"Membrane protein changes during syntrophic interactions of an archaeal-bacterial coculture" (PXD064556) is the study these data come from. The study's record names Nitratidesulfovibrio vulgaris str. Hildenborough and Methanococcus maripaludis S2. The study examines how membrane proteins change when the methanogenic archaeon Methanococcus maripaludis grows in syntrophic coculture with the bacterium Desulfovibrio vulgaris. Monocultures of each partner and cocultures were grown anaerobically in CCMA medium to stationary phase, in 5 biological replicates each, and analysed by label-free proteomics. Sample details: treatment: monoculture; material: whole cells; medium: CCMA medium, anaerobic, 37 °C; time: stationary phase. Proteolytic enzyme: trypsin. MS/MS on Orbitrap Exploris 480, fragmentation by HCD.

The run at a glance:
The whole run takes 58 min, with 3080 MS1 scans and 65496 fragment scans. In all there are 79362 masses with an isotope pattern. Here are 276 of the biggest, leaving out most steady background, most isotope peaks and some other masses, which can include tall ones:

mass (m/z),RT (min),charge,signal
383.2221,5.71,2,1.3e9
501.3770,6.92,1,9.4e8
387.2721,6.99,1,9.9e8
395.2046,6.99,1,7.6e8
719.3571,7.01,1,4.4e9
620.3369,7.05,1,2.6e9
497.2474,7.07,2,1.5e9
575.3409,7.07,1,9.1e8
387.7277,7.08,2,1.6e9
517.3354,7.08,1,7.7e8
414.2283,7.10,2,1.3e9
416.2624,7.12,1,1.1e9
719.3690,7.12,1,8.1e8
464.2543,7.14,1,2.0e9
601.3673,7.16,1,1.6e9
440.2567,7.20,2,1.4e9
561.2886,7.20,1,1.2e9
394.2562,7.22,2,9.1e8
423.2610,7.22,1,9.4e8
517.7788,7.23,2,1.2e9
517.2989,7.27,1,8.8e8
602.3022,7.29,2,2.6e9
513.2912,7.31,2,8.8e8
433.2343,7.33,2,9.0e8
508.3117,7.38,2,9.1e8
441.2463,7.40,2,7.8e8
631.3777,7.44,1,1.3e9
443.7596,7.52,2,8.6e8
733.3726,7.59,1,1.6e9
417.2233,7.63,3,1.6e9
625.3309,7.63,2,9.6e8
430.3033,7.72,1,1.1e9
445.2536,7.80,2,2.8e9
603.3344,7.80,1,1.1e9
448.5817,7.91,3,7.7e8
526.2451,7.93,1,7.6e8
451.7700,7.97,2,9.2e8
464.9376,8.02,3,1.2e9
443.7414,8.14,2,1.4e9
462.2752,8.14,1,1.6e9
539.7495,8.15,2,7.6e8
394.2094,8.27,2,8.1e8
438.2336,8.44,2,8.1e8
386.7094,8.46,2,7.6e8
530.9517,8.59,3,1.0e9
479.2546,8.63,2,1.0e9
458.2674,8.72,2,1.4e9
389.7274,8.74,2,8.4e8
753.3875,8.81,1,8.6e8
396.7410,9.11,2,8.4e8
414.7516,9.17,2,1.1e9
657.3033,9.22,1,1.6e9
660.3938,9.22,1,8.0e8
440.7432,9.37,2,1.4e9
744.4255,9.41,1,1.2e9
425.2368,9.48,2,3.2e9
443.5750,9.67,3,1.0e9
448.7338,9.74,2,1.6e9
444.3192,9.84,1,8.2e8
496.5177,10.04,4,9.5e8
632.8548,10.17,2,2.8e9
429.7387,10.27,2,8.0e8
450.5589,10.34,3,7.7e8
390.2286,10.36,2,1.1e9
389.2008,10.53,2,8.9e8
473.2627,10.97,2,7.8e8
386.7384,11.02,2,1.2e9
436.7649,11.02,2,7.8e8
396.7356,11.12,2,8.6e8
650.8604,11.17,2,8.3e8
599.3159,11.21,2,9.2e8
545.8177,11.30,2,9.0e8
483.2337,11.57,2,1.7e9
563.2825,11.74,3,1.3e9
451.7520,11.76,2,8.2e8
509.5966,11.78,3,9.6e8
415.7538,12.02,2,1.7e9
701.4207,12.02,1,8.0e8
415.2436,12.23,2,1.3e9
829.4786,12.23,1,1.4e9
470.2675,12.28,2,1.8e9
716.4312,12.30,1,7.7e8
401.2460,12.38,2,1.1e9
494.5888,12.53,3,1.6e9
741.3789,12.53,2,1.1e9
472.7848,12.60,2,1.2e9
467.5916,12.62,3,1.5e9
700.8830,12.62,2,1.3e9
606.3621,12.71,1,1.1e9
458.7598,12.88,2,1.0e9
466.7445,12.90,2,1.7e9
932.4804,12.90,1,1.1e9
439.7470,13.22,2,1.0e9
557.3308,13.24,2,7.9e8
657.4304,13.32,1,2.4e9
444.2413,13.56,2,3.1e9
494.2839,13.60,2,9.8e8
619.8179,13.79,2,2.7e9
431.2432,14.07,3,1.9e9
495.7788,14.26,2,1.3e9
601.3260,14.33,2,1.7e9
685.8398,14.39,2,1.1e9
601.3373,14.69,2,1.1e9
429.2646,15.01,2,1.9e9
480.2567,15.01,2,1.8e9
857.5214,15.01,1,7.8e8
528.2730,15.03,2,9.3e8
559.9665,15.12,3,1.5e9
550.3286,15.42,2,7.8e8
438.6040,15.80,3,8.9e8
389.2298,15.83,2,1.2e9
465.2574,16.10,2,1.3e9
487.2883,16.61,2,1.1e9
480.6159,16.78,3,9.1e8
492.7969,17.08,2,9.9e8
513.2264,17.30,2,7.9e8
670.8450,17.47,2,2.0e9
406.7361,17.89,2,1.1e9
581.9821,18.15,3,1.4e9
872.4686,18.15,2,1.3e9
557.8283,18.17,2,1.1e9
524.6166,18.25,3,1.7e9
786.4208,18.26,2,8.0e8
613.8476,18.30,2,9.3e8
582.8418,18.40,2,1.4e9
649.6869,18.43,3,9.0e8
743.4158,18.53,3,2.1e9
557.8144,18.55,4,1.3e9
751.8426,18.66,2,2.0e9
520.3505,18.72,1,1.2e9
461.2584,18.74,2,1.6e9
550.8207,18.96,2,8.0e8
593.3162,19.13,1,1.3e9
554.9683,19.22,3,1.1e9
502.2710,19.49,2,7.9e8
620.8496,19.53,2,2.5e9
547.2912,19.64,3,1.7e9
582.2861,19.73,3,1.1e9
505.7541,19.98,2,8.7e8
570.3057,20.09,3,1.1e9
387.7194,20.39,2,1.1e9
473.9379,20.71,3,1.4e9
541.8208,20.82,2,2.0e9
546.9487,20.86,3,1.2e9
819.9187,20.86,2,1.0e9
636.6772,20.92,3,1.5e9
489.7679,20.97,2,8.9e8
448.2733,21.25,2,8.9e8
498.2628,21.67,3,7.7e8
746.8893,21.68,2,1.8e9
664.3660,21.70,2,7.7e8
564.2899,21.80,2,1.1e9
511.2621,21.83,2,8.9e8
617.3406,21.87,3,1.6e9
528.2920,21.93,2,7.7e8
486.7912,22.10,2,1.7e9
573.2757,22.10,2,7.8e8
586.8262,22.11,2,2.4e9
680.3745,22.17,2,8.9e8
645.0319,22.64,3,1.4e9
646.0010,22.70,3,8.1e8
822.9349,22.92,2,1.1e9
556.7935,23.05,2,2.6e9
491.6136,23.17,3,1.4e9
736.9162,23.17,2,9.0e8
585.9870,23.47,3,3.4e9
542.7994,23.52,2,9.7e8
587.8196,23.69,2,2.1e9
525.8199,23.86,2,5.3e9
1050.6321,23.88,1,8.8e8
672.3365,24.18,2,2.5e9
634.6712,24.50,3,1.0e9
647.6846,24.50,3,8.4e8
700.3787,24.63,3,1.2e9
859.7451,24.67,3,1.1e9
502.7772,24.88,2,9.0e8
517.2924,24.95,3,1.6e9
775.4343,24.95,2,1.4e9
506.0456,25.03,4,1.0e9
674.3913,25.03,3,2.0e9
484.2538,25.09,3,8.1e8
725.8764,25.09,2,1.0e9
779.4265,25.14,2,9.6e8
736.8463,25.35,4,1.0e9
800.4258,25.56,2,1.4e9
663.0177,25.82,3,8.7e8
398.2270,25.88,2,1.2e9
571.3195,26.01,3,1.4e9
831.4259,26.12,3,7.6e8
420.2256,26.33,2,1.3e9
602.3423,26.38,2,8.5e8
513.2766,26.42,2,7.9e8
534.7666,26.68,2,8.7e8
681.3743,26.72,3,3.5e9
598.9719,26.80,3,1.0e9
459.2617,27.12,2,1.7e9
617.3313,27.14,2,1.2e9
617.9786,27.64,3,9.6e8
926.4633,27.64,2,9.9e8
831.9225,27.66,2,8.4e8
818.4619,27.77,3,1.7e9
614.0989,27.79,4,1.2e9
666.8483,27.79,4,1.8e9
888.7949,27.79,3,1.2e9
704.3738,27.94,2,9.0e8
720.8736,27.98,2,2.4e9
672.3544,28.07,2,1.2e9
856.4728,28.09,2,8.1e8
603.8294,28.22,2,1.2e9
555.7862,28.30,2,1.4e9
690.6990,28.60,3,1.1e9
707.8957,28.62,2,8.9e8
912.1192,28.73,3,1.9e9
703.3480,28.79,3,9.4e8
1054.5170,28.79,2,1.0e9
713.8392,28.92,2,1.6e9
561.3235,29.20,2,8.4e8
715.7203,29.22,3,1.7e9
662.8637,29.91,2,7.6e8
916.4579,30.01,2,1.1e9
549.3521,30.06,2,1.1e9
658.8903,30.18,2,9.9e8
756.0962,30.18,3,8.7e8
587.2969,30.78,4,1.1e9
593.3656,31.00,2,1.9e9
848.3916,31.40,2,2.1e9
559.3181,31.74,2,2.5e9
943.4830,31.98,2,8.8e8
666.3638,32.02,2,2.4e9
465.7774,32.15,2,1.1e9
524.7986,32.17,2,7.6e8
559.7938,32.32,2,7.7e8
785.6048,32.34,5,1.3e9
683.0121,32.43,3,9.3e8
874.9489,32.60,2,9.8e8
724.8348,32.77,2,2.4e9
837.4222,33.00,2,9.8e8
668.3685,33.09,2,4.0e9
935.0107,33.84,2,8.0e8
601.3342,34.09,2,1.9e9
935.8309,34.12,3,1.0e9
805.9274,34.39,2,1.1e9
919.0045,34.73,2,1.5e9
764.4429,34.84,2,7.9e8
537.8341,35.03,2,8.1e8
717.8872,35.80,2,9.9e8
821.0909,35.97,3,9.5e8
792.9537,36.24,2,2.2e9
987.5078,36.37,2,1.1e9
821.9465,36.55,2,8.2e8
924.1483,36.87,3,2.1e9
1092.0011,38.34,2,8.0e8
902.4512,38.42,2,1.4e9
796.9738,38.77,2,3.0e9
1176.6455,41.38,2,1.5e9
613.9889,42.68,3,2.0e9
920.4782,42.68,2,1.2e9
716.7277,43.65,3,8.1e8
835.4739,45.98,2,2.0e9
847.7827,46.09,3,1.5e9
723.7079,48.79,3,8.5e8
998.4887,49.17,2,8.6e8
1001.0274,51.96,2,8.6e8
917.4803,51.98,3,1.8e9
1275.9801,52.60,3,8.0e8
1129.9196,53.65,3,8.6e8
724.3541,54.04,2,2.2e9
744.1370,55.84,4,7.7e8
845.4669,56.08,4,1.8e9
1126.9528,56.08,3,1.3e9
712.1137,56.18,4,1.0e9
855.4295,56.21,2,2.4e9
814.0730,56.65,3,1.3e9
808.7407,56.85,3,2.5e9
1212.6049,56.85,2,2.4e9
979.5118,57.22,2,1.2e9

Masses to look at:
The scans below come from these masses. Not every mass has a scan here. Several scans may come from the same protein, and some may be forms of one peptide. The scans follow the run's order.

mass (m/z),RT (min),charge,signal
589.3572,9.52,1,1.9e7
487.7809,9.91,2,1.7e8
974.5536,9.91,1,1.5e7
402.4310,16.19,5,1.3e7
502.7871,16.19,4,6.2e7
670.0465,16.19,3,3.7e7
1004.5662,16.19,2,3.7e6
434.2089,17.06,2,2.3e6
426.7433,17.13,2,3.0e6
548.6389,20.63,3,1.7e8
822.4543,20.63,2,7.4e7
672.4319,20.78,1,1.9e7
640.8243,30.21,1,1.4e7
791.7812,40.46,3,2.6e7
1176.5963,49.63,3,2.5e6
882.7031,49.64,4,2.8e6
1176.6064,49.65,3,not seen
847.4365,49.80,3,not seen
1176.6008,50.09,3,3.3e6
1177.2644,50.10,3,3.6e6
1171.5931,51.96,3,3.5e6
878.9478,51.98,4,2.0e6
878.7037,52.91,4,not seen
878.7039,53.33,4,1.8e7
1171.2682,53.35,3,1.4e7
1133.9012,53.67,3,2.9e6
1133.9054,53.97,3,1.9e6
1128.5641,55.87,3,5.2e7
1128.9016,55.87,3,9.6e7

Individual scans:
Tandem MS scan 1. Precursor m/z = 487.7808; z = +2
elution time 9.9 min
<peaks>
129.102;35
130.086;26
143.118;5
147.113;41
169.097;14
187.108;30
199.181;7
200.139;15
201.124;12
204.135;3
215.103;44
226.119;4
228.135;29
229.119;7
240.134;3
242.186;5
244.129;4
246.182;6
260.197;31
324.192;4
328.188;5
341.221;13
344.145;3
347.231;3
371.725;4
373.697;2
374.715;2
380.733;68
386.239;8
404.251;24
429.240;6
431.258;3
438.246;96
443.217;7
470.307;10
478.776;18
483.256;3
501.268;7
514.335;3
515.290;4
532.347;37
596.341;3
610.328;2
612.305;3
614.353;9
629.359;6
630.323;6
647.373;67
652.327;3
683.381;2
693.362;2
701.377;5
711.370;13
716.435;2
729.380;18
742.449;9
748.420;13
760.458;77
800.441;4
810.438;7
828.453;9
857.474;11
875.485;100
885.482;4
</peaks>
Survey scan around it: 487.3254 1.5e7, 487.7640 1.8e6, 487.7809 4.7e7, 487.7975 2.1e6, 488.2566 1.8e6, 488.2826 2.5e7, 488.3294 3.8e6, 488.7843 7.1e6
Peaks accounted for: y1 at 147.11, y2 at 246.18, y3 at 347.23, y4 at 404.25, y5 at 532.35, y6 at 647.37, y6 2+ at 324.19, y7 at 760.46, y7 2+ at 380.73, y8 at 875.49, y8 2+ at 438.25, b2 at 215.10, b3 at 328.19, b4 at 443.22, b7 at 729.38, b8 at 828.45, y1-H2O at 129.10, y1-NH3 at 130.09, y4-H2O at 386.24, y5-H2O at 514.34, y6-H2O at 629.36, y7-H2O at 742.45, y7-H2O 2+ at 371.73, y8-H2O at 857.47, y8-H2O 2+ at 429.24, b7-H2O at 711.37, b8-H2O at 810.44, a2 at 187.11, prec-H2O 2+ at 478.78, int(TV) at 201.12, int(DL) at 229.12, int(DK) at 244.13, int(DLD) at 344.15
Proposed peptide: VDLDKGTVK
Probability: 0.99
Source protein: 3-isopropylmalate dehydratase small subunit (leuD, Q6M0Y2)

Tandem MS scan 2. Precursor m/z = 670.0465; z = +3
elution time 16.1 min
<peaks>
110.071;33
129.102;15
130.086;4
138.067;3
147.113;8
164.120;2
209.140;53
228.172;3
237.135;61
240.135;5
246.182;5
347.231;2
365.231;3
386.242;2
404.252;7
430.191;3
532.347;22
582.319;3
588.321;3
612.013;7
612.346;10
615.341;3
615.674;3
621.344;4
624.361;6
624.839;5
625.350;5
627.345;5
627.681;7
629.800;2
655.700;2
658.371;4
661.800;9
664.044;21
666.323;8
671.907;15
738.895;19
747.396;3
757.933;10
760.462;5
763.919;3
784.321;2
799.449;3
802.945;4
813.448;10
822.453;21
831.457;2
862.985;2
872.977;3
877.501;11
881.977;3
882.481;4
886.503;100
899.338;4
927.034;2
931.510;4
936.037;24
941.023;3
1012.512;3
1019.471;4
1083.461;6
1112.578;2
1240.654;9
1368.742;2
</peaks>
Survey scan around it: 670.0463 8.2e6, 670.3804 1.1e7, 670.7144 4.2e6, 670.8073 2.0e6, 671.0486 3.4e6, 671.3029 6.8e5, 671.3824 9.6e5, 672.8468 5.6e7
Against scan 1, the neutral mass is about 1033.57 Da heavier. Shared peaks include that scan's y1, y2, y3, y4, y5 and y7.
Peaks accounted for: y1 at 147.11, y2 at 246.18, y3 at 347.23, y4 at 404.25, y5 at 532.35, y7 at 760.46, y12 2+ at 671.91, y14 2+ at 757.93, y15 2+ at 822.45, y16 2+ at 886.50, y17 2+ at 936.04, y17 3+ at 624.36, b2 at 237.14, b3 at 365.23, b6 at 666.32, b11 2+ at 624.84, b13 2+ at 738.90, b14 2+ at 802.95, b15 2+ at 831.46, b16 2+ at 881.98, b17 2+ at 931.51, y1-H2O at 129.10, y1-NH3 at 130.09, y2-H2O at 228.17, y4-H2O at 386.24, y15-H2O 2+ at 813.45, y16-H2O 2+ at 877.50, y17-H2O 2+ at 927.03, b16-H2O 2+ at 872.98, a2 at 209.14, prec-H2O 3+ at 664.04, int(KEGD) at 430.19, Imm-H at 110.07, b16 2+ iso1 at 882.48
Proposed peptide: HVKEGDVLRVDLDKGTVK
Probability: 0.99
Source protein: 3-isopropylmalate dehydratase small subunit (leuD, Q6M0Y2)

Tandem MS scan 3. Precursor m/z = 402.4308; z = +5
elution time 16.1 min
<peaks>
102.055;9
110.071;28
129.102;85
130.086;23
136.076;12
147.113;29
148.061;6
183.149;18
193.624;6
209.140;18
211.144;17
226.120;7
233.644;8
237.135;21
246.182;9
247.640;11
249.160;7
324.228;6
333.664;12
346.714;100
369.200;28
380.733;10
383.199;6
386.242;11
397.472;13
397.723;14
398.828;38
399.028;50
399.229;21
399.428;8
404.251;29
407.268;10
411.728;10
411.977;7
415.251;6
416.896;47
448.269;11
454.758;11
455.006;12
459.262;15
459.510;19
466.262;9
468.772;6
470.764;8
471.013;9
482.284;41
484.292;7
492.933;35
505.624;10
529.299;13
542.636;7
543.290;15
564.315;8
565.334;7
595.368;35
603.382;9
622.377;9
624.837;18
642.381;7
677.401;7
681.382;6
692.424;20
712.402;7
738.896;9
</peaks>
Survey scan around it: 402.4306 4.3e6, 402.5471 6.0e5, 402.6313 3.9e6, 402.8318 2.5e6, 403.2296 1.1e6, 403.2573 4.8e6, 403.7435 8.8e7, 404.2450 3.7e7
The same neutral mass as scan 2, at another charge and at about the same time. Recurring here: that scan's b2, b11 2+, b13 2+, y1, y2 and y4.
Peaks accounted for: y1 at 147.11, y2 at 246.18, y4 at 404.25, y7 2+ at 380.73, y11 2+ at 622.38, y11 3+ at 415.25, y12 3+ at 448.27, y14 3+ at 505.62, b2 at 237.14, b4 2+ at 247.64, b6 2+ at 333.66, b7 2+ at 383.20, b11 2+ at 624.84, b11 3+ at 416.90, b12 2+ at 681.38, b13 2+ at 738.90, b13 3+ at 492.93, y1-H2O at 129.10, y1-NH3 at 130.09, y4-H2O at 386.24, y4-H2O 2+ at 193.62, a2 at 209.14, prec-H2O 5+ at 398.83, prec-NH3 5+ at 399.03, int(DVLR) at 484.29, Imm-E at 102.06, Imm-H at 110.07, prec-NH3 5+ iso1 at 399.23, prec-NH3 5+ iso2 at 399.43
Proposed peptide: HVKEGDVLRVDLDKGTVK
Probability: 0.99
Source protein: 3-isopropylmalate dehydratase small subunit (leuD, Q6M0Y2)

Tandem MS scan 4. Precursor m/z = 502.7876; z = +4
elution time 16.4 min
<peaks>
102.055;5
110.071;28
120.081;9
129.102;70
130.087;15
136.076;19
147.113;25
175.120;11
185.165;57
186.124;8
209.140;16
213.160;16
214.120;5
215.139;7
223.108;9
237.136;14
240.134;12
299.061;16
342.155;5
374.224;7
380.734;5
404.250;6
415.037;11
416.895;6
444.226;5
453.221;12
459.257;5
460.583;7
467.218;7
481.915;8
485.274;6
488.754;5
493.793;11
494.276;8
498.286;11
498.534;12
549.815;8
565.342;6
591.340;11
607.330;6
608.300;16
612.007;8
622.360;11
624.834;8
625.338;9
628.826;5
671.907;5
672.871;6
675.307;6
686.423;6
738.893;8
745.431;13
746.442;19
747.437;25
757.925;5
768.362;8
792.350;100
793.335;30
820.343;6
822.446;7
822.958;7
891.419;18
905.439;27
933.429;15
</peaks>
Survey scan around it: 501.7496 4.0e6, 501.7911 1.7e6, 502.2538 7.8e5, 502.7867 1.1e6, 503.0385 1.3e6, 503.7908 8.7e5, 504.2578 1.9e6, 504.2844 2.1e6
Same neutral mass as scan 2, at another charge and at about the same time. The peaks in common include that scan's b2, b11 2+, b13 2+, y1, y4, y12 2+, y14 2+ and y15 2+.
Peaks accounted for: y1 at 147.11, y4 at 404.25, y7 2+ at 380.73, y11 2+ at 622.36, y12 2+ at 671.91, y14 2+ at 757.93, y15 2+ at 822.45, y16 3+ at 591.34, b2 at 237.14, b4 at 494.28, b11 2+ at 624.83, b11 3+ at 416.90, b13 2+ at 738.89, y1-H2O at 129.10, y1-NH3 at 130.09, b12-NH3 2+ at 672.87, a2 at 209.14, prec-H2O 4+ at 498.29, prec-NH3 4+ at 498.53, Imm-E at 102.06, Imm-H at 110.07, b11 2+ iso1 at 625.34
Proposed peptide: HVKEGDVLRVDLDKGTVK
Probability: 0.99
Source protein: 3-isopropylmalate dehydratase small subunit (leuD, Q6M0Y2)

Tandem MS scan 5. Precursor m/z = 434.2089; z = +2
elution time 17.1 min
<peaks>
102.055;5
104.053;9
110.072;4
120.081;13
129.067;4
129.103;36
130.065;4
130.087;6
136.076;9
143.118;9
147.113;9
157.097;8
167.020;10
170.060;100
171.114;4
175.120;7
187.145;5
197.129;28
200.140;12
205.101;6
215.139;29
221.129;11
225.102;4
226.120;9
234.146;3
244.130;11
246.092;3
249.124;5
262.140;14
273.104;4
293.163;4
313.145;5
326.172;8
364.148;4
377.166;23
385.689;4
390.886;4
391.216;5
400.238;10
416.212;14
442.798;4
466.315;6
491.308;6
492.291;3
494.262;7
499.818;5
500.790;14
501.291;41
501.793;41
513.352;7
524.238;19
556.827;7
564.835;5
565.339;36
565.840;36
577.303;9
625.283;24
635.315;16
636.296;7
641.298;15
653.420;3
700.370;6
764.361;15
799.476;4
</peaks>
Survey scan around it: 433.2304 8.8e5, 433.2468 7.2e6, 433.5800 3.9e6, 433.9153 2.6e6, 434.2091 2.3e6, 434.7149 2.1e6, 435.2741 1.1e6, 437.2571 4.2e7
Peaks accounted for: none
Proposed peptide: no reliable match

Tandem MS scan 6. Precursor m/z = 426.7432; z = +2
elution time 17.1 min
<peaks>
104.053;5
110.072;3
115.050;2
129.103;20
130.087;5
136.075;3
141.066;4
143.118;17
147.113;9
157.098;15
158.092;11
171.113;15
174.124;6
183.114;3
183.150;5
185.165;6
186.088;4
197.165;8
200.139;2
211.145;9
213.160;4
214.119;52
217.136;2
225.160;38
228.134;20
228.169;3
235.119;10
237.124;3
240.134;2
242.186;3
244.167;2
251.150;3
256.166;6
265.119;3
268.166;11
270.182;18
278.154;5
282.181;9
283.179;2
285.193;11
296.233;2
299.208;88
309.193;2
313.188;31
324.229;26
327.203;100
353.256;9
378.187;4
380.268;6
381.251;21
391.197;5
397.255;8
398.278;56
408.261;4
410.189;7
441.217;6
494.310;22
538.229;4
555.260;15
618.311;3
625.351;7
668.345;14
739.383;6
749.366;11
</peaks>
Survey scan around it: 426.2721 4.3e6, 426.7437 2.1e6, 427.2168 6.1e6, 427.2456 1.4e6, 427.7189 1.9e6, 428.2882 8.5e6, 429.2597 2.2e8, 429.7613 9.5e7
Peaks accounted for: y1 at 147.11, y3 at 397.26, y4 at 494.31, y5 at 625.35, b2 at 115.05, b3 at 228.13, y1-H2O at 129.10, y1-NH3 at 130.09, y2-H2O at 242.19, a3 at 200.14, Imm-M at 104.05, Imm-H at 110.07
Proposed peptide: GGLMPHLK
Probability: 0.70
Source protein: 3-isopropylmalate dehydratase small subunit (leuD, Q6M0Y2), if the peptide is right

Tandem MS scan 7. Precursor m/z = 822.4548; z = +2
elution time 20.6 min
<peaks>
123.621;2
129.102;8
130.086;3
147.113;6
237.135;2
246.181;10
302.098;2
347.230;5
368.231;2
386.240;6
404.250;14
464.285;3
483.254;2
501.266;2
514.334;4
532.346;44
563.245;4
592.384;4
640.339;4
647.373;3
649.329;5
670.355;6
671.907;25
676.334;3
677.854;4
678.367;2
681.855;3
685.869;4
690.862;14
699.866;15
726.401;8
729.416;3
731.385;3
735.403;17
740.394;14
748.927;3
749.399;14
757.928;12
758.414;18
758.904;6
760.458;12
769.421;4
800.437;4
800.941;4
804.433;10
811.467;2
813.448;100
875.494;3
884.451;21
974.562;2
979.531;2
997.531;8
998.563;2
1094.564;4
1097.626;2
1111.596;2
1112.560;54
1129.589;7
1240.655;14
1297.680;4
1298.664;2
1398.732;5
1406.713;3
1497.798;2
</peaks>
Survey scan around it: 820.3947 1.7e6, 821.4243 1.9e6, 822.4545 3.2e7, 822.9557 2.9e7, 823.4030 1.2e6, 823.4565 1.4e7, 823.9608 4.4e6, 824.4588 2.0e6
Against scan 3, this peptide measures about 364.22 Da lighter. The peaks in common include that scan's y1, y2 and y4.
Peaks accounted for: y1 at 147.11, y2 at 246.18, y3 at 347.23, y4 at 404.25, y5 at 532.35, y6 at 647.37, y7 at 760.46, y9 at 974.56, y12 2+ at 671.91, y13 2+ at 729.42, y14 2+ at 757.93, b3 at 302.10, b6 at 670.36, b7 at 769.42, b8 at 884.45, b9 at 997.53, b10 at 1112.56, b11 at 1240.66, b12 at 1297.68, b13 at 1398.73, b13 2+ at 699.87, b14 at 1497.80, b14 2+ at 749.40, y1-H2O at 129.10, y1-NH3 at 130.09, y4-H2O at 386.24, y5-H2O at 514.33, y14-H2O 2+ at 748.93, b12-H2O 2+ at 640.34, b13-H2O 2+ at 690.86, b14-H2O 2+ at 740.39, prec-H2O 2+ at 813.45
Proposed peptide: EGDVLRVDLDKGTVK
Probability: 0.99
Source protein: 3-isopropylmalate dehydratase small subunit (leuD, Q6M0Y2)

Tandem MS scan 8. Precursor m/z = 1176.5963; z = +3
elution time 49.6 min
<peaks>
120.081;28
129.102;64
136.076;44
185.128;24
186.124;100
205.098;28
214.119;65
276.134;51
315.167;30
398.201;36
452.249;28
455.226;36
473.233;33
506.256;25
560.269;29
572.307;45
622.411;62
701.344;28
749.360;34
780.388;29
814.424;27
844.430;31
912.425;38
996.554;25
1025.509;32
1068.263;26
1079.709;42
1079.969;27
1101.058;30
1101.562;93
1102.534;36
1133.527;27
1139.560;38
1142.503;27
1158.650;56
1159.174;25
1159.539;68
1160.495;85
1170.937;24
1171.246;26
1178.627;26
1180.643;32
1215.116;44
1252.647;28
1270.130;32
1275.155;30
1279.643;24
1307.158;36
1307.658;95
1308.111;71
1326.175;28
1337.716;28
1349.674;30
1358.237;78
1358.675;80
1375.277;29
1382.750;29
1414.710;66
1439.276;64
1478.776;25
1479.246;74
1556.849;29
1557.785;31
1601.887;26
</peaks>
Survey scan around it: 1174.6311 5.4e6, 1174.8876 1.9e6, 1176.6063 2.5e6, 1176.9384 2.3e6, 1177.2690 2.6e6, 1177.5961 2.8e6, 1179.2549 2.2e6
Peaks accounted for: y5 at 622.41, y9 at 996.55, y12 at 1337.72, y19 2+ at 1101.06, y23 2+ at 1307.16, b2 at 214.12, b3 at 315.17, b5 at 473.23, b6 at 572.31, b7 at 701.34, b8 at 814.42, y1-H2O at 129.10, y22-NH3 2+ at 1270.13, y23-CH4SO 2+ at 1275.16, b4-H2O at 398.20, b5-H2O at 455.23, a2 at 186.12, prec-NH3 3+ at 1170.94, Imm-F at 120.08, y23 2+ iso1 at 1307.66
Proposed peptide: NVTTGVELTGQNLPDFMMEILNNGGLM(ox)PHLKK
Probability: 0.85
Source protein: 3-isopropylmalate dehydratase small subunit (leuD, Q6M0Y2)

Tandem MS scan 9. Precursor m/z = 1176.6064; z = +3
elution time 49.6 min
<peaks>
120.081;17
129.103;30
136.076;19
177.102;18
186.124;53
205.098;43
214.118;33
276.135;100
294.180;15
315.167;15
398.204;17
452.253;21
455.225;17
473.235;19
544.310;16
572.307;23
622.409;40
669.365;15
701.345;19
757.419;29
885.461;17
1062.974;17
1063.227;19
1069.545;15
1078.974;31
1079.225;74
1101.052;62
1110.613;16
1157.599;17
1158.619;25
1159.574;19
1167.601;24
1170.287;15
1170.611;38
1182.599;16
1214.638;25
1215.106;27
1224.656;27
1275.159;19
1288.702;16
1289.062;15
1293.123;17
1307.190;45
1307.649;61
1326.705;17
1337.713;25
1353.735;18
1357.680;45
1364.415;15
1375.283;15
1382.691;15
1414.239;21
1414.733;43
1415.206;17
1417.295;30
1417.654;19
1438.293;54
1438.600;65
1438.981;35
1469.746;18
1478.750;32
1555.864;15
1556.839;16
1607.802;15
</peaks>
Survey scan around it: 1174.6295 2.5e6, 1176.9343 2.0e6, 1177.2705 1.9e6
The same precursor as scan 8 and at about the same time. Recurring here: that scan's b2, b3, b5, b6, b7, y5, y12 and y19 2+.
Peaks accounted for: y5 at 622.41, y10 at 1110.61, y11 at 1224.66, y12 at 1337.71, y12 2+ at 669.37, y19 2+ at 1101.05, y20 2+ at 1157.60, y24 2+ at 1357.68, y25 2+ at 1414.24, y26 2+ at 1478.75, b2 at 214.12, b3 at 315.17, b5 at 473.24, b6 at 572.31, b7 at 701.35, y1-H2O at 129.10, y26-H2O 2+ at 1469.75, b4-H2O at 398.20, b5-H2O at 455.23, a2 at 186.12, a6 at 544.31, prec-H2O 3+ at 1170.61, Imm-F at 120.08, y25 2+ iso1 at 1414.73
Proposed peptide: NVTTGVELTGQNLPDFMMEILNNGGLM(ox)PHLKK
Probability: 0.90
Source protein: 3-isopropylmalate dehydratase small subunit (leuD, Q6M0Y2)

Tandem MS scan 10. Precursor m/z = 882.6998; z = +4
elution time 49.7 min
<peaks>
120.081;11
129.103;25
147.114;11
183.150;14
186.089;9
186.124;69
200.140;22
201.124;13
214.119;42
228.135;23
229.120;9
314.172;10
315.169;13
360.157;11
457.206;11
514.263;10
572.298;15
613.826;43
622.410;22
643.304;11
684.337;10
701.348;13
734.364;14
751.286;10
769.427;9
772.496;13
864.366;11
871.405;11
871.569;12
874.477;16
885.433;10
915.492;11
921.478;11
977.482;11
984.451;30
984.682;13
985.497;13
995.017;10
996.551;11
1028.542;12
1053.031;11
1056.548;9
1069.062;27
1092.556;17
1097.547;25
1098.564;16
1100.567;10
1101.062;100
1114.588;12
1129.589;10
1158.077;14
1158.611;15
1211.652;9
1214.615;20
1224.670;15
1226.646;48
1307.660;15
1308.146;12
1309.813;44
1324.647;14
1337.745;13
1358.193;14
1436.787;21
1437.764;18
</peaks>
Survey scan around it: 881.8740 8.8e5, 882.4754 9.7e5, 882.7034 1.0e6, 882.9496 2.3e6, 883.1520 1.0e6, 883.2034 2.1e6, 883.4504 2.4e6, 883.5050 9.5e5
Same neutral mass as scan 8, at another charge and at about the same time. The peaks in common include that scan's b2, b3, b6, b7, y5, y9, y12 and y19 2+.
Peaks accounted for: y1 at 147.11, y5 at 622.41, y6 at 769.43, y9 at 996.55, y11 at 1224.67, y12 at 1337.75, y16 2+ at 921.48, y17 2+ at 995.02, y19 2+ at 1101.06, y19 3+ at 734.36, b2 at 214.12, b3 at 315.17, b6 at 572.30, b7 at 701.35, b9 at 915.49, b11 at 1100.57, b12 at 1214.62, y1-H2O at 129.10, y19-CH4SO 2+ at 1069.06, y19-NH3 2+ at 1092.56, b7-NH3 at 684.34, a2 at 186.12, int(GGL) at 228.14, int(PDF) at 360.16, int(PDFMME) at 751.29, Imm-F at 120.08
Proposed peptide: NVTTGVELTGQNLPDFMMEILNNGGLM(ox)PHLKK
Probability: 0.98
Source protein: 3-isopropylmalate dehydratase small subunit (leuD, Q6M0Y2)
Likely interfering peptide: ILIDEGDEVIIPIPTFTQYAISAK, 3+, precursor 882.82. Ions: y9 at 1028.54, y10 at 1129.59, y11 at 1226.65, y13 at 1436.79

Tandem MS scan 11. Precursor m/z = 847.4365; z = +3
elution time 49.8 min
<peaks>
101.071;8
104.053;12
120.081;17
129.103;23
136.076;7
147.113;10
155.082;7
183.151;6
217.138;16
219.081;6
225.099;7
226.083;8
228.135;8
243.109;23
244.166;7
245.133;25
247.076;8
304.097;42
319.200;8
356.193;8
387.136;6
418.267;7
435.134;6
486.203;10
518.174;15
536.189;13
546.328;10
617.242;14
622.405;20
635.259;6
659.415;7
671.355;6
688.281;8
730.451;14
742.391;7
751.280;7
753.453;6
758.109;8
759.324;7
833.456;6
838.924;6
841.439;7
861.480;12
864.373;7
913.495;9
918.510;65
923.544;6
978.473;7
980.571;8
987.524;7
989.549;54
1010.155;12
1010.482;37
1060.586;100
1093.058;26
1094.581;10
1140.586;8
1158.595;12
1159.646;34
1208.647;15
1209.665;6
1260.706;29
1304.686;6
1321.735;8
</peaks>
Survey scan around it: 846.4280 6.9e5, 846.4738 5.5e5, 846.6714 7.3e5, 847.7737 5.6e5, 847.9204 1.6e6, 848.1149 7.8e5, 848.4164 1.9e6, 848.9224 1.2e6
Peaks accounted for: y1 at 147.11, y5 at 622.41, y6 at 753.45, y8 at 923.54, y9 at 980.57, y11 at 1208.65, y12 at 1321.74, y16 2+ at 913.50, y19 2+ at 1093.06, b2 at 243.11, b3 at 356.19, y1-H2O at 129.10, y20-H2O 2+ at 1140.59, b2-H2O at 225.10, b2-NH3 at 226.08, a1 at 101.07, prec-H2O 3+ at 841.44, int(GGL) at 228.14, int(PDFMME) at 751.28, Imm-M at 104.05, Imm-F at 120.08
Proposed peptide: QNLPDFMMEILNNGGLMPHLKK
Probability: 0.90
Source protein: 3-isopropylmalate dehydratase small subunit (leuD, Q6M0Y2)

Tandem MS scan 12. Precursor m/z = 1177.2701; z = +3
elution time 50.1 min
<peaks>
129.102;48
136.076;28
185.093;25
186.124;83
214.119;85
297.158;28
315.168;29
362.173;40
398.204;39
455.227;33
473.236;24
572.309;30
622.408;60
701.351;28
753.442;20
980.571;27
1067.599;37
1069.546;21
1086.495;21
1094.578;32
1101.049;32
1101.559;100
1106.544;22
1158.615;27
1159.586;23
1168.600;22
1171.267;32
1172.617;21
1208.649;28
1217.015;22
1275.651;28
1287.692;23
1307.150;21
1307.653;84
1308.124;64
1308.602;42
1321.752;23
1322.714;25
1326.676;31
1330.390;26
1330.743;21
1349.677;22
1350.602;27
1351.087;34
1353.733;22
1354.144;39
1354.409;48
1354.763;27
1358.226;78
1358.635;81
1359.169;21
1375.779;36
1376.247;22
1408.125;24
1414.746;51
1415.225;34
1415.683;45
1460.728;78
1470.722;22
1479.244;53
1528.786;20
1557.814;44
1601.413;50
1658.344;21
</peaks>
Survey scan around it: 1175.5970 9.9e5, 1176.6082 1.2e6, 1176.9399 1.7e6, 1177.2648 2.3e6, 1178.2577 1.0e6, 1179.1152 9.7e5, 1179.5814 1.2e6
Peaks accounted for: y5 at 622.41, y6 at 753.44, y9 at 980.57, y11 at 1208.65, y12 at 1321.75, y19 2+ at 1101.05, y23 2+ at 1307.65, y25 2+ at 1414.75, y26 2+ at 1479.24, y27 2+ at 1528.79, y30 2+ at 1658.34, b2 at 214.12, b3 at 315.17, b5 at 473.24, b6 at 572.31, b7 at 701.35, y1-H2O at 129.10, y23-CH4SO 2+ at 1275.65, y24-NH3 2+ at 1349.68, y26-NH3 2+ at 1470.72, b3-H2O at 297.16, b4-H2O at 398.20, b5-H2O at 455.23, a2 at 186.12, prec-NH3 3+ at 1171.27, y19 2+ iso1 at 1101.56
Proposed peptide: NVTTGVELTGQN(deam)LPDFM(ox)MEILNNGGLMPHLKK via the M+1 peak
Probability: 0.30
Close rivals: NVTTGVELTGQNLPDFMM(ox)EILNNGGLMPHLKK via the M+2 peak, 0.25; NVTTGVELTGQNLPDFM(ox)MEILNNGGLMPHLKK via the M+2 peak, 0.20; NVTTGVELTGQ(deam)NLPDFM(ox)MEILNNGGLMPHLKK via the M+1 peak, 0.05
Source protein: 3-isopropylmalate dehydratase small subunit (leuD, Q6M0Y2)

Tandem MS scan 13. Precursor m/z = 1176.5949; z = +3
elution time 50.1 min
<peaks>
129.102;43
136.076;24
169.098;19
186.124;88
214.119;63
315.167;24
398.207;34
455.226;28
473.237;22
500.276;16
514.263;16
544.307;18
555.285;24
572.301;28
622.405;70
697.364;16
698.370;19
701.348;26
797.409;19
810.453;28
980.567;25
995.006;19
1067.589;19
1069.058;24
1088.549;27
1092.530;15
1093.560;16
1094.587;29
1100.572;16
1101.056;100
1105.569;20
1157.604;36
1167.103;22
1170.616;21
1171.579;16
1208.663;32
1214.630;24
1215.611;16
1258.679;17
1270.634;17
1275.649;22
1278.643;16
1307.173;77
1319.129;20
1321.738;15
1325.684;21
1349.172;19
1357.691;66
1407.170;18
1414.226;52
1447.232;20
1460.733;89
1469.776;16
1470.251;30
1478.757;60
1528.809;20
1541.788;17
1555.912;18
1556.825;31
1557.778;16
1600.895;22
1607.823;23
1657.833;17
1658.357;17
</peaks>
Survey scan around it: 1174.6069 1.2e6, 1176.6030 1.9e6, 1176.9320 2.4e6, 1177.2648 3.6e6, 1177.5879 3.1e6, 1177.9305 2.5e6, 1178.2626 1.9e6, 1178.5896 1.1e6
Same precursor as scan 8 and at about the same time. A modification may sit on another residue here, which would move the fragments between the two sites. The peaks in common include that scan's b2, b3, b5, b6, b7, y5, y19 2+ and y23 2+.
Peaks accounted for: y5 at 622.41, y9 at 980.57, y11 at 1208.66, y12 at 1321.74, y17 2+ at 995.01, y19 2+ at 1101.06, y20 2+ at 1157.60, y21 2+ at 1214.63, y22 2+ at 1278.64, y23 2+ at 1307.17, y24 2+ at 1357.69, y25 2+ at 1414.23, y26 2+ at 1478.76, y30 2+ at 1657.83, b2 at 214.12, b3 at 315.17, b5 at 473.24, b6 at 572.30, b7 at 701.35, b11 at 1100.57, y1-H2O at 129.10, y19-CH4SO 2+ at 1069.06, y19-NH3 2+ at 1092.53, y24-CH4SO 2+ at 1325.68, y24-NH3 2+ at 1349.17, y26-NH3 2+ at 1470.25, b4-H2O at 398.21, b5-H2O at 455.23, b6-NH3 at 555.29, b8-NH3 at 797.41, a2 at 186.12, a6 at 544.31
Proposed peptide: NVTTGVELTGQNLPDFMM(ox)EILNNGGLMPHLKK
Probability: 0.50
Close rivals: NVTTGVELTGQNLPDFM(ox)MEILNNGGLMPHLKK, 0.45
Positional isomers that this scan does not fully resolve.
Source protein: 3-isopropylmalate dehydratase small subunit (leuD, Q6M0Y2)

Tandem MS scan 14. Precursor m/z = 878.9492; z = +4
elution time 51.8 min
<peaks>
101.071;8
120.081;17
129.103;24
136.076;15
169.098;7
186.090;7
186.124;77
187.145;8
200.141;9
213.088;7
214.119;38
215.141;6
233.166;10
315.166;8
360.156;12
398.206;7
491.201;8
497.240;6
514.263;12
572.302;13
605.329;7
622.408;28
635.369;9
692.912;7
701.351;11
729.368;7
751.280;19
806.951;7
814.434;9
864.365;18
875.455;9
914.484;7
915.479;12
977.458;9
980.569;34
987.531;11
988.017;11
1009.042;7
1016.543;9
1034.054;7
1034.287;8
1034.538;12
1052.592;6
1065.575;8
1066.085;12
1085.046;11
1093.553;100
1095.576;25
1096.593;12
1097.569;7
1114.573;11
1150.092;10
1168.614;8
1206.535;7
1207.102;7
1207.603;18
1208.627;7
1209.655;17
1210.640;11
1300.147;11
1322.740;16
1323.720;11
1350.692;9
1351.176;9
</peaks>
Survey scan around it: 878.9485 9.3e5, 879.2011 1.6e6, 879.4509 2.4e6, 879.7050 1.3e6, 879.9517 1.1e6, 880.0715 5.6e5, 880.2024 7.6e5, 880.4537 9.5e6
Against scan 8, the neutral mass is about 15.00 Da lighter. Recurring here: that scan's b2, b3, b6, b7, b8 and y5. Shifted by that mass, divided by the ion's charge: scan 8's y12 to 1322.74, y19 2+ to 1093.55.
Peaks accounted for: y5 at 622.41, y9 at 980.57, y11 at 1209.66, y11 2+ at 605.33, y12 at 1322.74, y19 2+ at 1093.55, y19 3+ at 729.37, y20 2+ at 1150.09, y21 2+ at 1207.10, b2 at 214.12, b3 at 315.17, b6 at 572.30, b7 at 701.35, b8 at 814.43, b9 at 915.48, y1-H2O at 129.10, y19-NH3 2+ at 1085.05, b4-H2O at 398.21, a2 at 186.12, int(GQ) at 186.09, int(LT-CO) at 187.15, int(PD) at 213.09, int(LT) at 215.14, int(PDF) at 360.16, int(PDFM) at 491.20, int(PDFMME) at 751.28, Imm-Q at 101.07, Imm-F at 120.08, y21 2+ iso1 at 1207.60
Proposed peptide: NVTTGVELTGQNLPDFMMEILNN(deam)GGLMPHLKK
Probability: 0.75
Close rivals: NVTTGVELTGQNLPDFMMEILN(deam)NGGLMPHLKK, 0.10
Positional isomers that this scan does not fully resolve.
Source protein: 3-isopropylmalate dehydratase small subunit (leuD, Q6M0Y2)

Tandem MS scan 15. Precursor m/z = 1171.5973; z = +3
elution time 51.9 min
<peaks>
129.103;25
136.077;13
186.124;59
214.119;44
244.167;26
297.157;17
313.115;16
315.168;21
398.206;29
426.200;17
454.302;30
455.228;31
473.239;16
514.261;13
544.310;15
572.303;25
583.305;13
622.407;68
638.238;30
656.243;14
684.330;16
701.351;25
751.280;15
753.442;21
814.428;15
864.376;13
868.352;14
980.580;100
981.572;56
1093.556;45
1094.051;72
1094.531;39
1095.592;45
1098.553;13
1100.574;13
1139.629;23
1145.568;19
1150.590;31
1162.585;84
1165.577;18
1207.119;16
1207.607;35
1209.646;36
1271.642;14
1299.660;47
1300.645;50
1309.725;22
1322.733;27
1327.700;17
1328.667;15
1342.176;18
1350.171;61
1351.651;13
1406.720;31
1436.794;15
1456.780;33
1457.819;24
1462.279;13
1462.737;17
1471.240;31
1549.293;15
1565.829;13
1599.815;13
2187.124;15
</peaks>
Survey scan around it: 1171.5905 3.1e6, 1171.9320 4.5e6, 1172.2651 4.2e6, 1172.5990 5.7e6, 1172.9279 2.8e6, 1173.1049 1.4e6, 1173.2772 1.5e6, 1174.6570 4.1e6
Against scan 8, this peptide measures about 15.00 Da lighter. Shared peaks include scan 8's b2, b3, b5, b6, b7, b8 and y5. Shifted by that mass, divided by the ion's charge: scan 8's y12 to 1322.73, y19 2+ to 1093.56, y23 2+ to 1299.66.
Peaks accounted for: y5 at 622.41, y6 at 753.44, y9 at 980.58, y10 at 1095.59, y11 at 1209.65, y12 at 1322.73, y19 2+ at 1093.56, y21 2+ at 1207.12, y23 2+ at 1299.66, y24 2+ at 1350.17, y25 2+ at 1406.72, y26 2+ at 1471.24, y28 2+ at 1549.29, y29 2+ at 1599.82, b2 at 214.12, b3 at 315.17, b5 at 473.24, b6 at 572.30, b7 at 701.35, b8 at 814.43, b11 at 1100.57, b13 at 1327.70, y1-H2O at 129.10, y26-NH3 2+ at 1462.74, b3-H2O at 297.16, b4-H2O at 398.21, b5-H2O at 455.23, b7-NH3 at 684.33, a2 at 186.12, a6 at 544.31, prec-H2O 3+ at 1165.58, int(PDFMME) at 751.28, y19 2+ iso1 at 1094.05
Proposed peptide: NVTTGVELTGQNLPDFMMEILNN(deam)GGLMPHLKK
Probability: 0.95
Source protein: 3-isopropylmalate dehydratase small subunit (leuD, Q6M0Y2)

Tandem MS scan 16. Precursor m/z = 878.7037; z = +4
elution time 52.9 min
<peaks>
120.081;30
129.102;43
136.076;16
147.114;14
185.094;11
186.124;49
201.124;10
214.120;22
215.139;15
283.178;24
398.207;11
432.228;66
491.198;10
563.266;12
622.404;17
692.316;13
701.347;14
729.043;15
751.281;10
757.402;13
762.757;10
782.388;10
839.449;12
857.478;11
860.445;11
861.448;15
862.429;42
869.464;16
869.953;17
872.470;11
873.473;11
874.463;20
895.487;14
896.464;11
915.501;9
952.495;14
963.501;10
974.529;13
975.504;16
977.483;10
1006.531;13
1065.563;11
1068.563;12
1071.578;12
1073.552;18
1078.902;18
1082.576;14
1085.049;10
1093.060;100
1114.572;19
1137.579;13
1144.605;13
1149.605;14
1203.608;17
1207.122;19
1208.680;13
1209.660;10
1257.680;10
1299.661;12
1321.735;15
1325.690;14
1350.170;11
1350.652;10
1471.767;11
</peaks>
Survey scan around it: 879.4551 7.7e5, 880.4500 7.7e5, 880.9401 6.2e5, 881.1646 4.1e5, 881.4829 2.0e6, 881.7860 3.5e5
Compared with scan 15, this peptide measures about 0.98 Da lighter. The peaks in common include scan 15's b2, b7 and y5. Shifted by that mass, divided by the ion's charge: scan 15's y11 to 1208.68, y12 to 1321.74, y19 2+ to 1093.06.
Peaks accounted for: y1 at 147.11, y5 at 622.40, y11 at 1208.68, y12 at 1321.74, y19 2+ at 1093.06, y19 3+ at 729.04, y20 2+ at 1149.61, b2 at 214.12, b7 at 701.35, y1-H2O at 129.10, y15-NH3 2+ at 839.45, b4-H2O at 398.21, a2 at 186.12, prec-NH3 4+ at 874.46, int(PDFM) at 491.20, int(PDFMME) at 751.28, Imm-F at 120.08
Proposed peptide: NVTTGVELTGQNLPDFMMEILNNGGLMPHLKK
Probability: 0.90
Source protein: 3-isopropylmalate dehydratase small subunit (leuD, Q6M0Y2)

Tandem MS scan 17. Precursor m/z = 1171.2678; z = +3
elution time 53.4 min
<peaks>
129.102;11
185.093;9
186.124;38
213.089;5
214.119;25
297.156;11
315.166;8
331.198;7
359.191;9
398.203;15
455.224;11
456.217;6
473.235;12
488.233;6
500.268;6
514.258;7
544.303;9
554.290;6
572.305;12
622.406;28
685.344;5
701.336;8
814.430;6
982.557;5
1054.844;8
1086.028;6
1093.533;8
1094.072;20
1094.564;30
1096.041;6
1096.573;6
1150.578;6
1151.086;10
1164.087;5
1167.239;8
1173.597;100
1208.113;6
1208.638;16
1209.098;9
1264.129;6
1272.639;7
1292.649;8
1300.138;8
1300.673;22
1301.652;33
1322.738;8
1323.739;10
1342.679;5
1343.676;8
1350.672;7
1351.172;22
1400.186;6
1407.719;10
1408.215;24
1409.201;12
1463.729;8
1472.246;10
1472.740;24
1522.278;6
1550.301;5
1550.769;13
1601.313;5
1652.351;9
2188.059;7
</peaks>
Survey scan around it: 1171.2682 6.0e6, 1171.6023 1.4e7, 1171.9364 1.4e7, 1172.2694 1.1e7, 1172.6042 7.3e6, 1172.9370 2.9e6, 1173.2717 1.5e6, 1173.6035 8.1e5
The same neutral mass as scan 16, in a different charge state and at about the same time. Recurring here: scan 16's b2, b7 and y5.
Peaks accounted for: y5 at 622.41, y11 at 1208.64, b2 at 214.12, b3 at 315.17, b5 at 473.24, b6 at 572.31, b7 at 701.34, b8 at 814.43, y1-H2O at 129.10, b3-H2O at 297.16, b4-H2O at 398.20, b5-H2O at 455.22, b5-NH3 at 456.22, b6-H2O at 554.29, b14-NH3 at 1407.72, a2 at 186.12, int(VTTG) at 359.19
Proposed peptide: NVTTGVELTGQNLPDFMMEILNNGGLMPHLKK
Probability: 0.90
Source protein: 3-isopropylmalate dehydratase small subunit (leuD, Q6M0Y2)

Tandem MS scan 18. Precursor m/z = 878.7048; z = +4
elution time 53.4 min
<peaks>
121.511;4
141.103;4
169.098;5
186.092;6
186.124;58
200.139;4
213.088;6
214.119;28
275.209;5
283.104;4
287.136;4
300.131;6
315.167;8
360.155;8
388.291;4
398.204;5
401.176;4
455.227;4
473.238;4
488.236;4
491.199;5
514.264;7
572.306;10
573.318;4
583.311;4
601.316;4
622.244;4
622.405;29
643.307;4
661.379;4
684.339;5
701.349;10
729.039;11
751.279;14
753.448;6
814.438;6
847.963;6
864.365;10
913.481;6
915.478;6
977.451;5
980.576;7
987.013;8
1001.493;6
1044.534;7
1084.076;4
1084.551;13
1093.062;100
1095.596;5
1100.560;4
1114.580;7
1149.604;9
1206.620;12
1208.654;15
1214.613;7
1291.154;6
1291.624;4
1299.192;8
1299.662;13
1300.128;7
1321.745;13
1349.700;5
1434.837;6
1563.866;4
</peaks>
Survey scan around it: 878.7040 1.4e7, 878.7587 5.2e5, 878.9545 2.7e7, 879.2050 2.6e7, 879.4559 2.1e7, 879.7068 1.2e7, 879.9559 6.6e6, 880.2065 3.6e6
The same precursor as scan 16. Recurring here: scan 16's b2, b7, y5, y11, y12, y19 2+, y19 3+ and y20 2+.
Peaks accounted for: y2 at 275.21, y3 at 388.29, y5 at 622.41, y6 at 753.45, y9 at 980.58, y11 at 1208.65, y12 at 1321.75, y12 2+ at 661.38, y13 at 1434.84, y14 at 1563.87, y15 2+ at 847.96, y16 2+ at 913.48, y17 2+ at 987.01, y18 2+ at 1044.53, y19 2+ at 1093.06, y19 3+ at 729.04, y20 2+ at 1149.60, y21 2+ at 1206.62, y24 2+ at 1349.70, b2 at 214.12, b3 at 315.17, b5 at 473.24, b6 at 572.31, b7 at 701.35, b8 at 814.44, b9 at 915.48, b11 at 1100.56, b12 at 1214.61, y19-NH3 2+ at 1084.55, b4-H2O at 398.20, b5-H2O at 455.23, a2 at 186.12, int(PD) at 213.09, int(TGQ) at 287.14, int(GQN) at 300.13, int(PDF) at 360.16, int(PDFM) at 491.20, int(PDFMME) at 751.28
Proposed peptide: NVTTGVELTGQNLPDFMMEILNNGGLMPHLKK
Probability: 0.99
Source protein: 3-isopropylmalate dehydratase small subunit (leuD, Q6M0Y2)

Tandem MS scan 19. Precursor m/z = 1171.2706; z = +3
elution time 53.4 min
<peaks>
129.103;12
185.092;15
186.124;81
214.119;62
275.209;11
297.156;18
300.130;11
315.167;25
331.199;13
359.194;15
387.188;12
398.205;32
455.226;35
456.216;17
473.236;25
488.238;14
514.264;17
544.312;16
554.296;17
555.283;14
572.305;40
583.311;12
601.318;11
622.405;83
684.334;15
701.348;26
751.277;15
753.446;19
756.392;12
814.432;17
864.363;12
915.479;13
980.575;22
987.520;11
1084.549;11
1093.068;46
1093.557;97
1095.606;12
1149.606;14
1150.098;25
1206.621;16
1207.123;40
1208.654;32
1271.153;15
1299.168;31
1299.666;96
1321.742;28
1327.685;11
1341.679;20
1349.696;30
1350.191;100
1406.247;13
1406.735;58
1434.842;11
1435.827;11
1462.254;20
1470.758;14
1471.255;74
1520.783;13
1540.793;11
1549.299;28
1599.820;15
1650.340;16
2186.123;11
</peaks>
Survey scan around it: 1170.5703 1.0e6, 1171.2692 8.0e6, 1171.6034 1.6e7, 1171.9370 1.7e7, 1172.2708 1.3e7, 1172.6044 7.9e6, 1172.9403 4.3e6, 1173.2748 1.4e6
The same neutral mass as scan 18, in a different charge state and at about the same time. Recurring here: that scan's y6, y9, y11, y12, y13, y20 2+, y21 2+ and y24 2+.
Peaks accounted for: y2 at 275.21, y5 at 622.41, y6 at 753.45, y9 at 980.58, y11 at 1208.65, y12 at 1321.74, y13 at 1434.84, y20 2+ at 1149.61, y21 2+ at 1206.62, y23 2+ at 1299.17, y24 2+ at 1349.70, y26 2+ at 1470.76, b2 at 214.12, b3 at 315.17, b5 at 473.24, b6 at 572.31, b7 at 701.35, b8 at 814.43, b9 at 915.48, b13 at 1327.69, y1-H2O at 129.10, y19-NH3 2+ at 1084.55, b3-H2O at 297.16, b4-H2O at 398.21, b5-H2O at 455.23, b5-NH3 at 456.22, b6-H2O at 554.30, b6-NH3 at 555.28, b14-H2O at 1406.74, a2 at 186.12, a6 at 544.31, int(GQN) at 300.13, int(VTTG) at 359.19, int(TGVE) at 387.19, int(PDFMME) at 751.28, y20 2+ iso1 at 1150.10, y21 2+ iso1 at 1207.12
Proposed peptide: NVTTGVELTGQNLPDFMMEILNNGGLMPHLKK
Probability: 0.99
Source protein: 3-isopropylmalate dehydratase small subunit (leuD, Q6M0Y2)

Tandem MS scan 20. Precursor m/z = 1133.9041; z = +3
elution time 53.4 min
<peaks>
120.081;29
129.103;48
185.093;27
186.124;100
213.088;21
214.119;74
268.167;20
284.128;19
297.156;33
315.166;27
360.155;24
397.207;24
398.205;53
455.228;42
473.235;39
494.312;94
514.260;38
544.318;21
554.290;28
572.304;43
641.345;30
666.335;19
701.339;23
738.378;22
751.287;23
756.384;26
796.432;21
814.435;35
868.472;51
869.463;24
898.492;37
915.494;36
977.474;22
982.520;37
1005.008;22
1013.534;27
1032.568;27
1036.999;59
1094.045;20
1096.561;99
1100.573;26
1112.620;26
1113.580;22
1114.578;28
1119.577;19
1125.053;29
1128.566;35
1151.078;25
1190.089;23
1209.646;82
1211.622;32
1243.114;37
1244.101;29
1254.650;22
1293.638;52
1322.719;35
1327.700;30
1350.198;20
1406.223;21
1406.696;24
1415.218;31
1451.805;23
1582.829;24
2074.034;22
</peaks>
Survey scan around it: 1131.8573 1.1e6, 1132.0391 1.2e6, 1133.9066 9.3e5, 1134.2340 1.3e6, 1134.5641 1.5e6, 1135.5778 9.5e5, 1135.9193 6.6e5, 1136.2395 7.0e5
Against scan 8, the neutral mass is about 128.08 Da lighter. Shared peaks include that scan's b2, b3, b5, b6, b7 and b8. Moved by the same mass, divided by the ion's charge: scan 8's y9 to 868.47 (y8 here), y12 to 1209.65 (y11 here), y19 2+ to 1037.00 (y18 2+ here), y23 2+ to 1243.11 (y22 2+ here).
Peaks accounted for: y4 at 494.31, y5 at 641.35, y8 at 868.47, y9 at 982.52, y10 at 1096.56, y11 at 1209.65, y12 at 1322.72, y14 at 1582.83, y18 2+ at 1037.00, y22 2+ at 1243.11, y23 2+ at 1293.64, y24 2+ at 1350.20, b2 at 214.12, b3 at 315.17, b5 at 473.24, b6 at 572.30, b7 at 701.34, b8 at 814.44, b9 at 915.49, b11 at 1100.57, b13 at 1327.70, y1-H2O at 129.10, y10-CH4SO at 1032.57, y18-CH4SO 2+ at 1005.01, b3-H2O at 297.16, b4-H2O at 398.21, b5-H2O at 455.23, b6-H2O at 554.29, b8-H2O at 796.43, a2 at 186.12, int(PD-CO) at 185.09, int(PD) at 213.09, int(PDF) at 360.16, int(PDFMME) at 751.29, Imm-F at 120.08
Proposed peptide: NVTTGVELTGQNLPDFMMEILNNGGLM(ox)PHLK
Probability: 0.99
Source protein: 3-isopropylmalate dehydratase small subunit (leuD, Q6M0Y2)

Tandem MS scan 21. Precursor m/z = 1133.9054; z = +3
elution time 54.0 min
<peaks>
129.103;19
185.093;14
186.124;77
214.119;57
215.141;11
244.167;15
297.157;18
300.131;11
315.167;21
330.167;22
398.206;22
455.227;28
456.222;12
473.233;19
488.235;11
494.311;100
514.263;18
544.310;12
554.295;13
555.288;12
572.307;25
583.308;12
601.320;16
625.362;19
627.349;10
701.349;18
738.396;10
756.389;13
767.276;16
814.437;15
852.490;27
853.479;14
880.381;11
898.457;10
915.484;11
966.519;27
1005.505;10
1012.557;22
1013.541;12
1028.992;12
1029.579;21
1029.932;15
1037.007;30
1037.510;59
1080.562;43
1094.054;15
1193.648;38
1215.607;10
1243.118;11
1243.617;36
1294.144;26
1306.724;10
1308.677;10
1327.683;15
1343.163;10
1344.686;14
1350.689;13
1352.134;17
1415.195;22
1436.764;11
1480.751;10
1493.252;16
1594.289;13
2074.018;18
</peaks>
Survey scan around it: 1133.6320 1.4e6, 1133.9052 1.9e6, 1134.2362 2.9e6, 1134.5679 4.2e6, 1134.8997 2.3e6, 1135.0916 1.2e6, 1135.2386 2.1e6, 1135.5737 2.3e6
Peaks accounted for: y4 at 494.31, y8 at 852.49, y9 at 966.52, y10 at 1080.56, y11 at 1193.65, y12 at 1306.72, y18 2+ at 1037.01, y22 2+ at 1243.12, b2 at 214.12, b3 at 315.17, b5 at 473.23, b6 at 572.31, b7 at 701.35, b8 at 814.44, b9 at 915.48, b13 at 1327.68, y1-H2O at 129.10, b3-H2O at 297.16, b4-H2O at 398.21, b5-H2O at 455.23, b6-H2O at 554.30, b6-NH3 at 555.29, b9-NH3 at 898.46, a2 at 186.12, a6 at 544.31, int(LT) at 215.14, int(GQN) at 300.13, int(PDFMM(ox)E) at 767.28, y18 2+ iso1 at 1037.51
Proposed peptide: NVTTGVELTGQNLPDFMM(ox)EILNNGGLMPHLK
Probability: 0.45
Close rivals: NVTTGVELTGQNLPDFM(ox)MEILNNGGLMPHLK, 0.45
Positional isomers that this scan does not fully resolve.
Source protein: 3-isopropylmalate dehydratase small subunit (leuD, Q6M0Y2)

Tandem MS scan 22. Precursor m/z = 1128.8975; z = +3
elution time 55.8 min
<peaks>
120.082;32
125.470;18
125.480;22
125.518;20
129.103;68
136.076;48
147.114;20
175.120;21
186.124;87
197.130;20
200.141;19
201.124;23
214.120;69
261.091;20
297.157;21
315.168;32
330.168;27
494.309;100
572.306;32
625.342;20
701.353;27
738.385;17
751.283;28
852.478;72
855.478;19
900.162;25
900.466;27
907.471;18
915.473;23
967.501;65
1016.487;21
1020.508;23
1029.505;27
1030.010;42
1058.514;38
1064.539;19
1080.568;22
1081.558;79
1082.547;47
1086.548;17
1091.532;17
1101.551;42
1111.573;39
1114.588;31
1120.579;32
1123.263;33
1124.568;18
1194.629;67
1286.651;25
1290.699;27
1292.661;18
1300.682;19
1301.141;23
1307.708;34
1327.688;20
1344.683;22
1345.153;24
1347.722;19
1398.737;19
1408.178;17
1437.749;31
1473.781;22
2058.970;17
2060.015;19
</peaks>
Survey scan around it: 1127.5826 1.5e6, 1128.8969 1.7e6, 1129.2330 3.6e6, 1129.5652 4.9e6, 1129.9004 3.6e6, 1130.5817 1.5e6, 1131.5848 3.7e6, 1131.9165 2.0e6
Relative to scan 15, the neutral mass is about 128.10 Da lighter. Shared peaks include scan 15's b2, b3, b6, b7 and b13. Shifted by that mass: that scan's y5 to 494.31 (y4 here), y6 to 625.34 (y5 here), y9 to 852.48 (y8 here), y10 to 967.50 (y9 here), y11 to 1081.56 (y10 here).
Peaks accounted for: y1 at 147.11, y4 at 494.31, y5 at 625.34, y8 at 852.48, y9 at 967.50, y10 at 1081.56, y11 at 1194.63, y12 at 1307.71, y18 2+ at 1029.51, b2 at 214.12, b3 at 315.17, b6 at 572.31, b7 at 701.35, b9 at 915.47, b13 at 1327.69, y1-H2O at 129.10, y10-NH3 at 1064.54, y12-NH3 at 1290.70, y18-H2O 2+ at 1020.51, b3-H2O at 297.16, b11-H2O at 1082.55, a2 at 186.12, int(VT) at 201.12, int(ME) at 261.09, int(PDFMME) at 751.28, Imm-F at 120.08, y18 2+ iso1 at 1030.01
Proposed peptide: NVTTGVELTGQNLPDFMMEILNN(deam)GGLMPHLK
Probability: 0.90
Source protein: 3-isopropylmalate dehydratase small subunit (leuD, Q6M0Y2)

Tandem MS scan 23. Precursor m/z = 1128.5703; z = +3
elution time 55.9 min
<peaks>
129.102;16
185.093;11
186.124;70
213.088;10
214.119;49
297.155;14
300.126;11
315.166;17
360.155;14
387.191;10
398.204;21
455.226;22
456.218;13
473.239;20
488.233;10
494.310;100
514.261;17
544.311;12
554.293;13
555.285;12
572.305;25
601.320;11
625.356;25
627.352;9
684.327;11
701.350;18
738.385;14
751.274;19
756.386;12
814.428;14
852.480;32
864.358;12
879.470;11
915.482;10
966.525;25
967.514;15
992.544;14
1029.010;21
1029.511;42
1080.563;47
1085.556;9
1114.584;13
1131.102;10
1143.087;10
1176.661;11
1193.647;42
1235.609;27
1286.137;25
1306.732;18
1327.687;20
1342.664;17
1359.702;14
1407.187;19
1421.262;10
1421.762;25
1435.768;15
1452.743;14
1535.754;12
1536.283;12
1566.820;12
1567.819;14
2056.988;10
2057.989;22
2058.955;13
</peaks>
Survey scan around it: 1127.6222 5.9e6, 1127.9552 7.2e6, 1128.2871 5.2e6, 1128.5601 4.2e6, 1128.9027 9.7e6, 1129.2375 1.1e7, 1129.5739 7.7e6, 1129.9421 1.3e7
Against scan 22, the neutral mass is about 0.98 Da lighter. The peaks in common include scan 22's b3, b6, b7, b9, b13, y4, y5 and y8. Moved by the same mass, divided by the ion's charge: that scan's y9 to 966.53, y10 to 1080.56, y11 to 1193.65, y12 to 1306.73, y18 2+ to 1029.01.
Peaks accounted for: y4 at 494.31, y5 at 625.36, y8 at 852.48, y9 at 966.53, y10 at 1080.56, y11 at 1193.65, y12 at 1306.73, y13 at 1435.77, y14 at 1566.82, y18 at 2056.99, y18 2+ at 1029.01, y19 2+ at 1085.56, b2 at 214.12, b3 at 315.17, b5 at 473.24, b6 at 572.31, b7 at 701.35, b8 at 814.43, b9 at 915.48, b13 at 1327.69, y1-H2O at 129.10, b3-H2O at 297.16, b4-H2O at 398.20, b5-H2O at 455.23, b5-NH3 at 456.22, b6-H2O at 554.29, b6-NH3 at 555.29, b7-NH3 at 684.33, a2 at 186.12, a6 at 544.31, int(PD-CO) at 185.09, int(PD) at 213.09, int(PDF) at 360.16, int(TGVE) at 387.19, y18 2+ iso1 at 1029.51, y14 iso1 at 1567.82, y18 iso1 at 2057.99
Proposed peptide: NVTTGVELTGQNLPDFMMEILNNGGLMPHLK
Probability: 0.99
Source protein: 3-isopropylmalate dehydratase small subunit (leuD, Q6M0Y2)

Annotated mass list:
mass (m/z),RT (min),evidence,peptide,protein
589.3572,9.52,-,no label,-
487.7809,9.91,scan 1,VDLDKGTVK,leuD
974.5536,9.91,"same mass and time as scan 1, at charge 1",VDLDKGTVK,leuD
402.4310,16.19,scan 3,HVKEGDVLRVDLDKGTVK,leuD
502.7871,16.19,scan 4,HVKEGDVLRVDLDKGTVK,leuD
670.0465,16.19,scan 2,HVKEGDVLRVDLDKGTVK,leuD
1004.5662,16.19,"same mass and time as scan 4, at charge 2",HVKEGDVLRVDLDKGTVK,leuD
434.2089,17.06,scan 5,no label,-
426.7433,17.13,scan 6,GGLMPHLK (uncertain),"leuD, if the peptide is right"
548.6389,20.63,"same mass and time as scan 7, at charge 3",EGDVLRVDLDKGTVK,leuD
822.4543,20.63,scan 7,EGDVLRVDLDKGTVK,leuD
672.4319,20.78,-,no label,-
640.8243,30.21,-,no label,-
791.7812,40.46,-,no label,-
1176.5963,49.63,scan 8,NVTTGVELTGQNLPDFMMEILNNGGLM(ox)PHLKK,leuD
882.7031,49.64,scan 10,NVTTGVELTGQNLPDFMMEILNNGGLM(ox)PHLKK,leuD
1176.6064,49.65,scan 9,NVTTGVELTGQNLPDFMMEILNNGGLM(ox)PHLKK,leuD
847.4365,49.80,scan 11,QNLPDFMMEILNNGGLMPHLKK,leuD
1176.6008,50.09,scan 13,NVTTGVELTGQNLPDFMM(ox)EILNNGGLMPHLKK (site uncertain),leuD
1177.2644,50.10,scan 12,NVTTGVELTGQN(deam)LPDFM(ox)MEILNNGGLMPHLKK via the M+1 peak (modification uncertain),leuD
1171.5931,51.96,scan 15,NVTTGVELTGQNLPDFMMEILNN(deam)GGLMPHLKK,leuD
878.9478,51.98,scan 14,NVTTGVELTGQNLPDFMMEILNN(deam)GGLMPHLKK (site uncertain),leuD
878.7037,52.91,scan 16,NVTTGVELTGQNLPDFMMEILNNGGLMPHLKK,leuD
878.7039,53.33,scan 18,NVTTGVELTGQNLPDFMMEILNNGGLMPHLKK,leuD
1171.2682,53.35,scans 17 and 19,NVTTGVELTGQNLPDFMMEILNNGGLMPHLKK,leuD
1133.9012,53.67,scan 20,NVTTGVELTGQNLPDFMMEILNNGGLM(ox)PHLK,leuD
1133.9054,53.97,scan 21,NVTTGVELTGQNLPDFMM(ox)EILNNGGLMPHLK (site uncertain),leuD
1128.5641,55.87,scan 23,NVTTGVELTGQNLPDFMMEILNNGGLMPHLK,leuD
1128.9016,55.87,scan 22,NVTTGVELTGQNLPDFMMEILNN(deam)GGLMPHLK,leuD

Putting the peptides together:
- Scans 1, 2, 3, 4, 7, 8, 9, 10, 11, 12, 13, 14, 15, 16, 17, 18, 19, 20, 21, 22 and 23: 6 peptides of 3-isopropylmalate dehydratase small subunit (leuD, Q6M0Y2). These scans cover residues 113-162 of its 167 residues. Scan 6 may belong here too.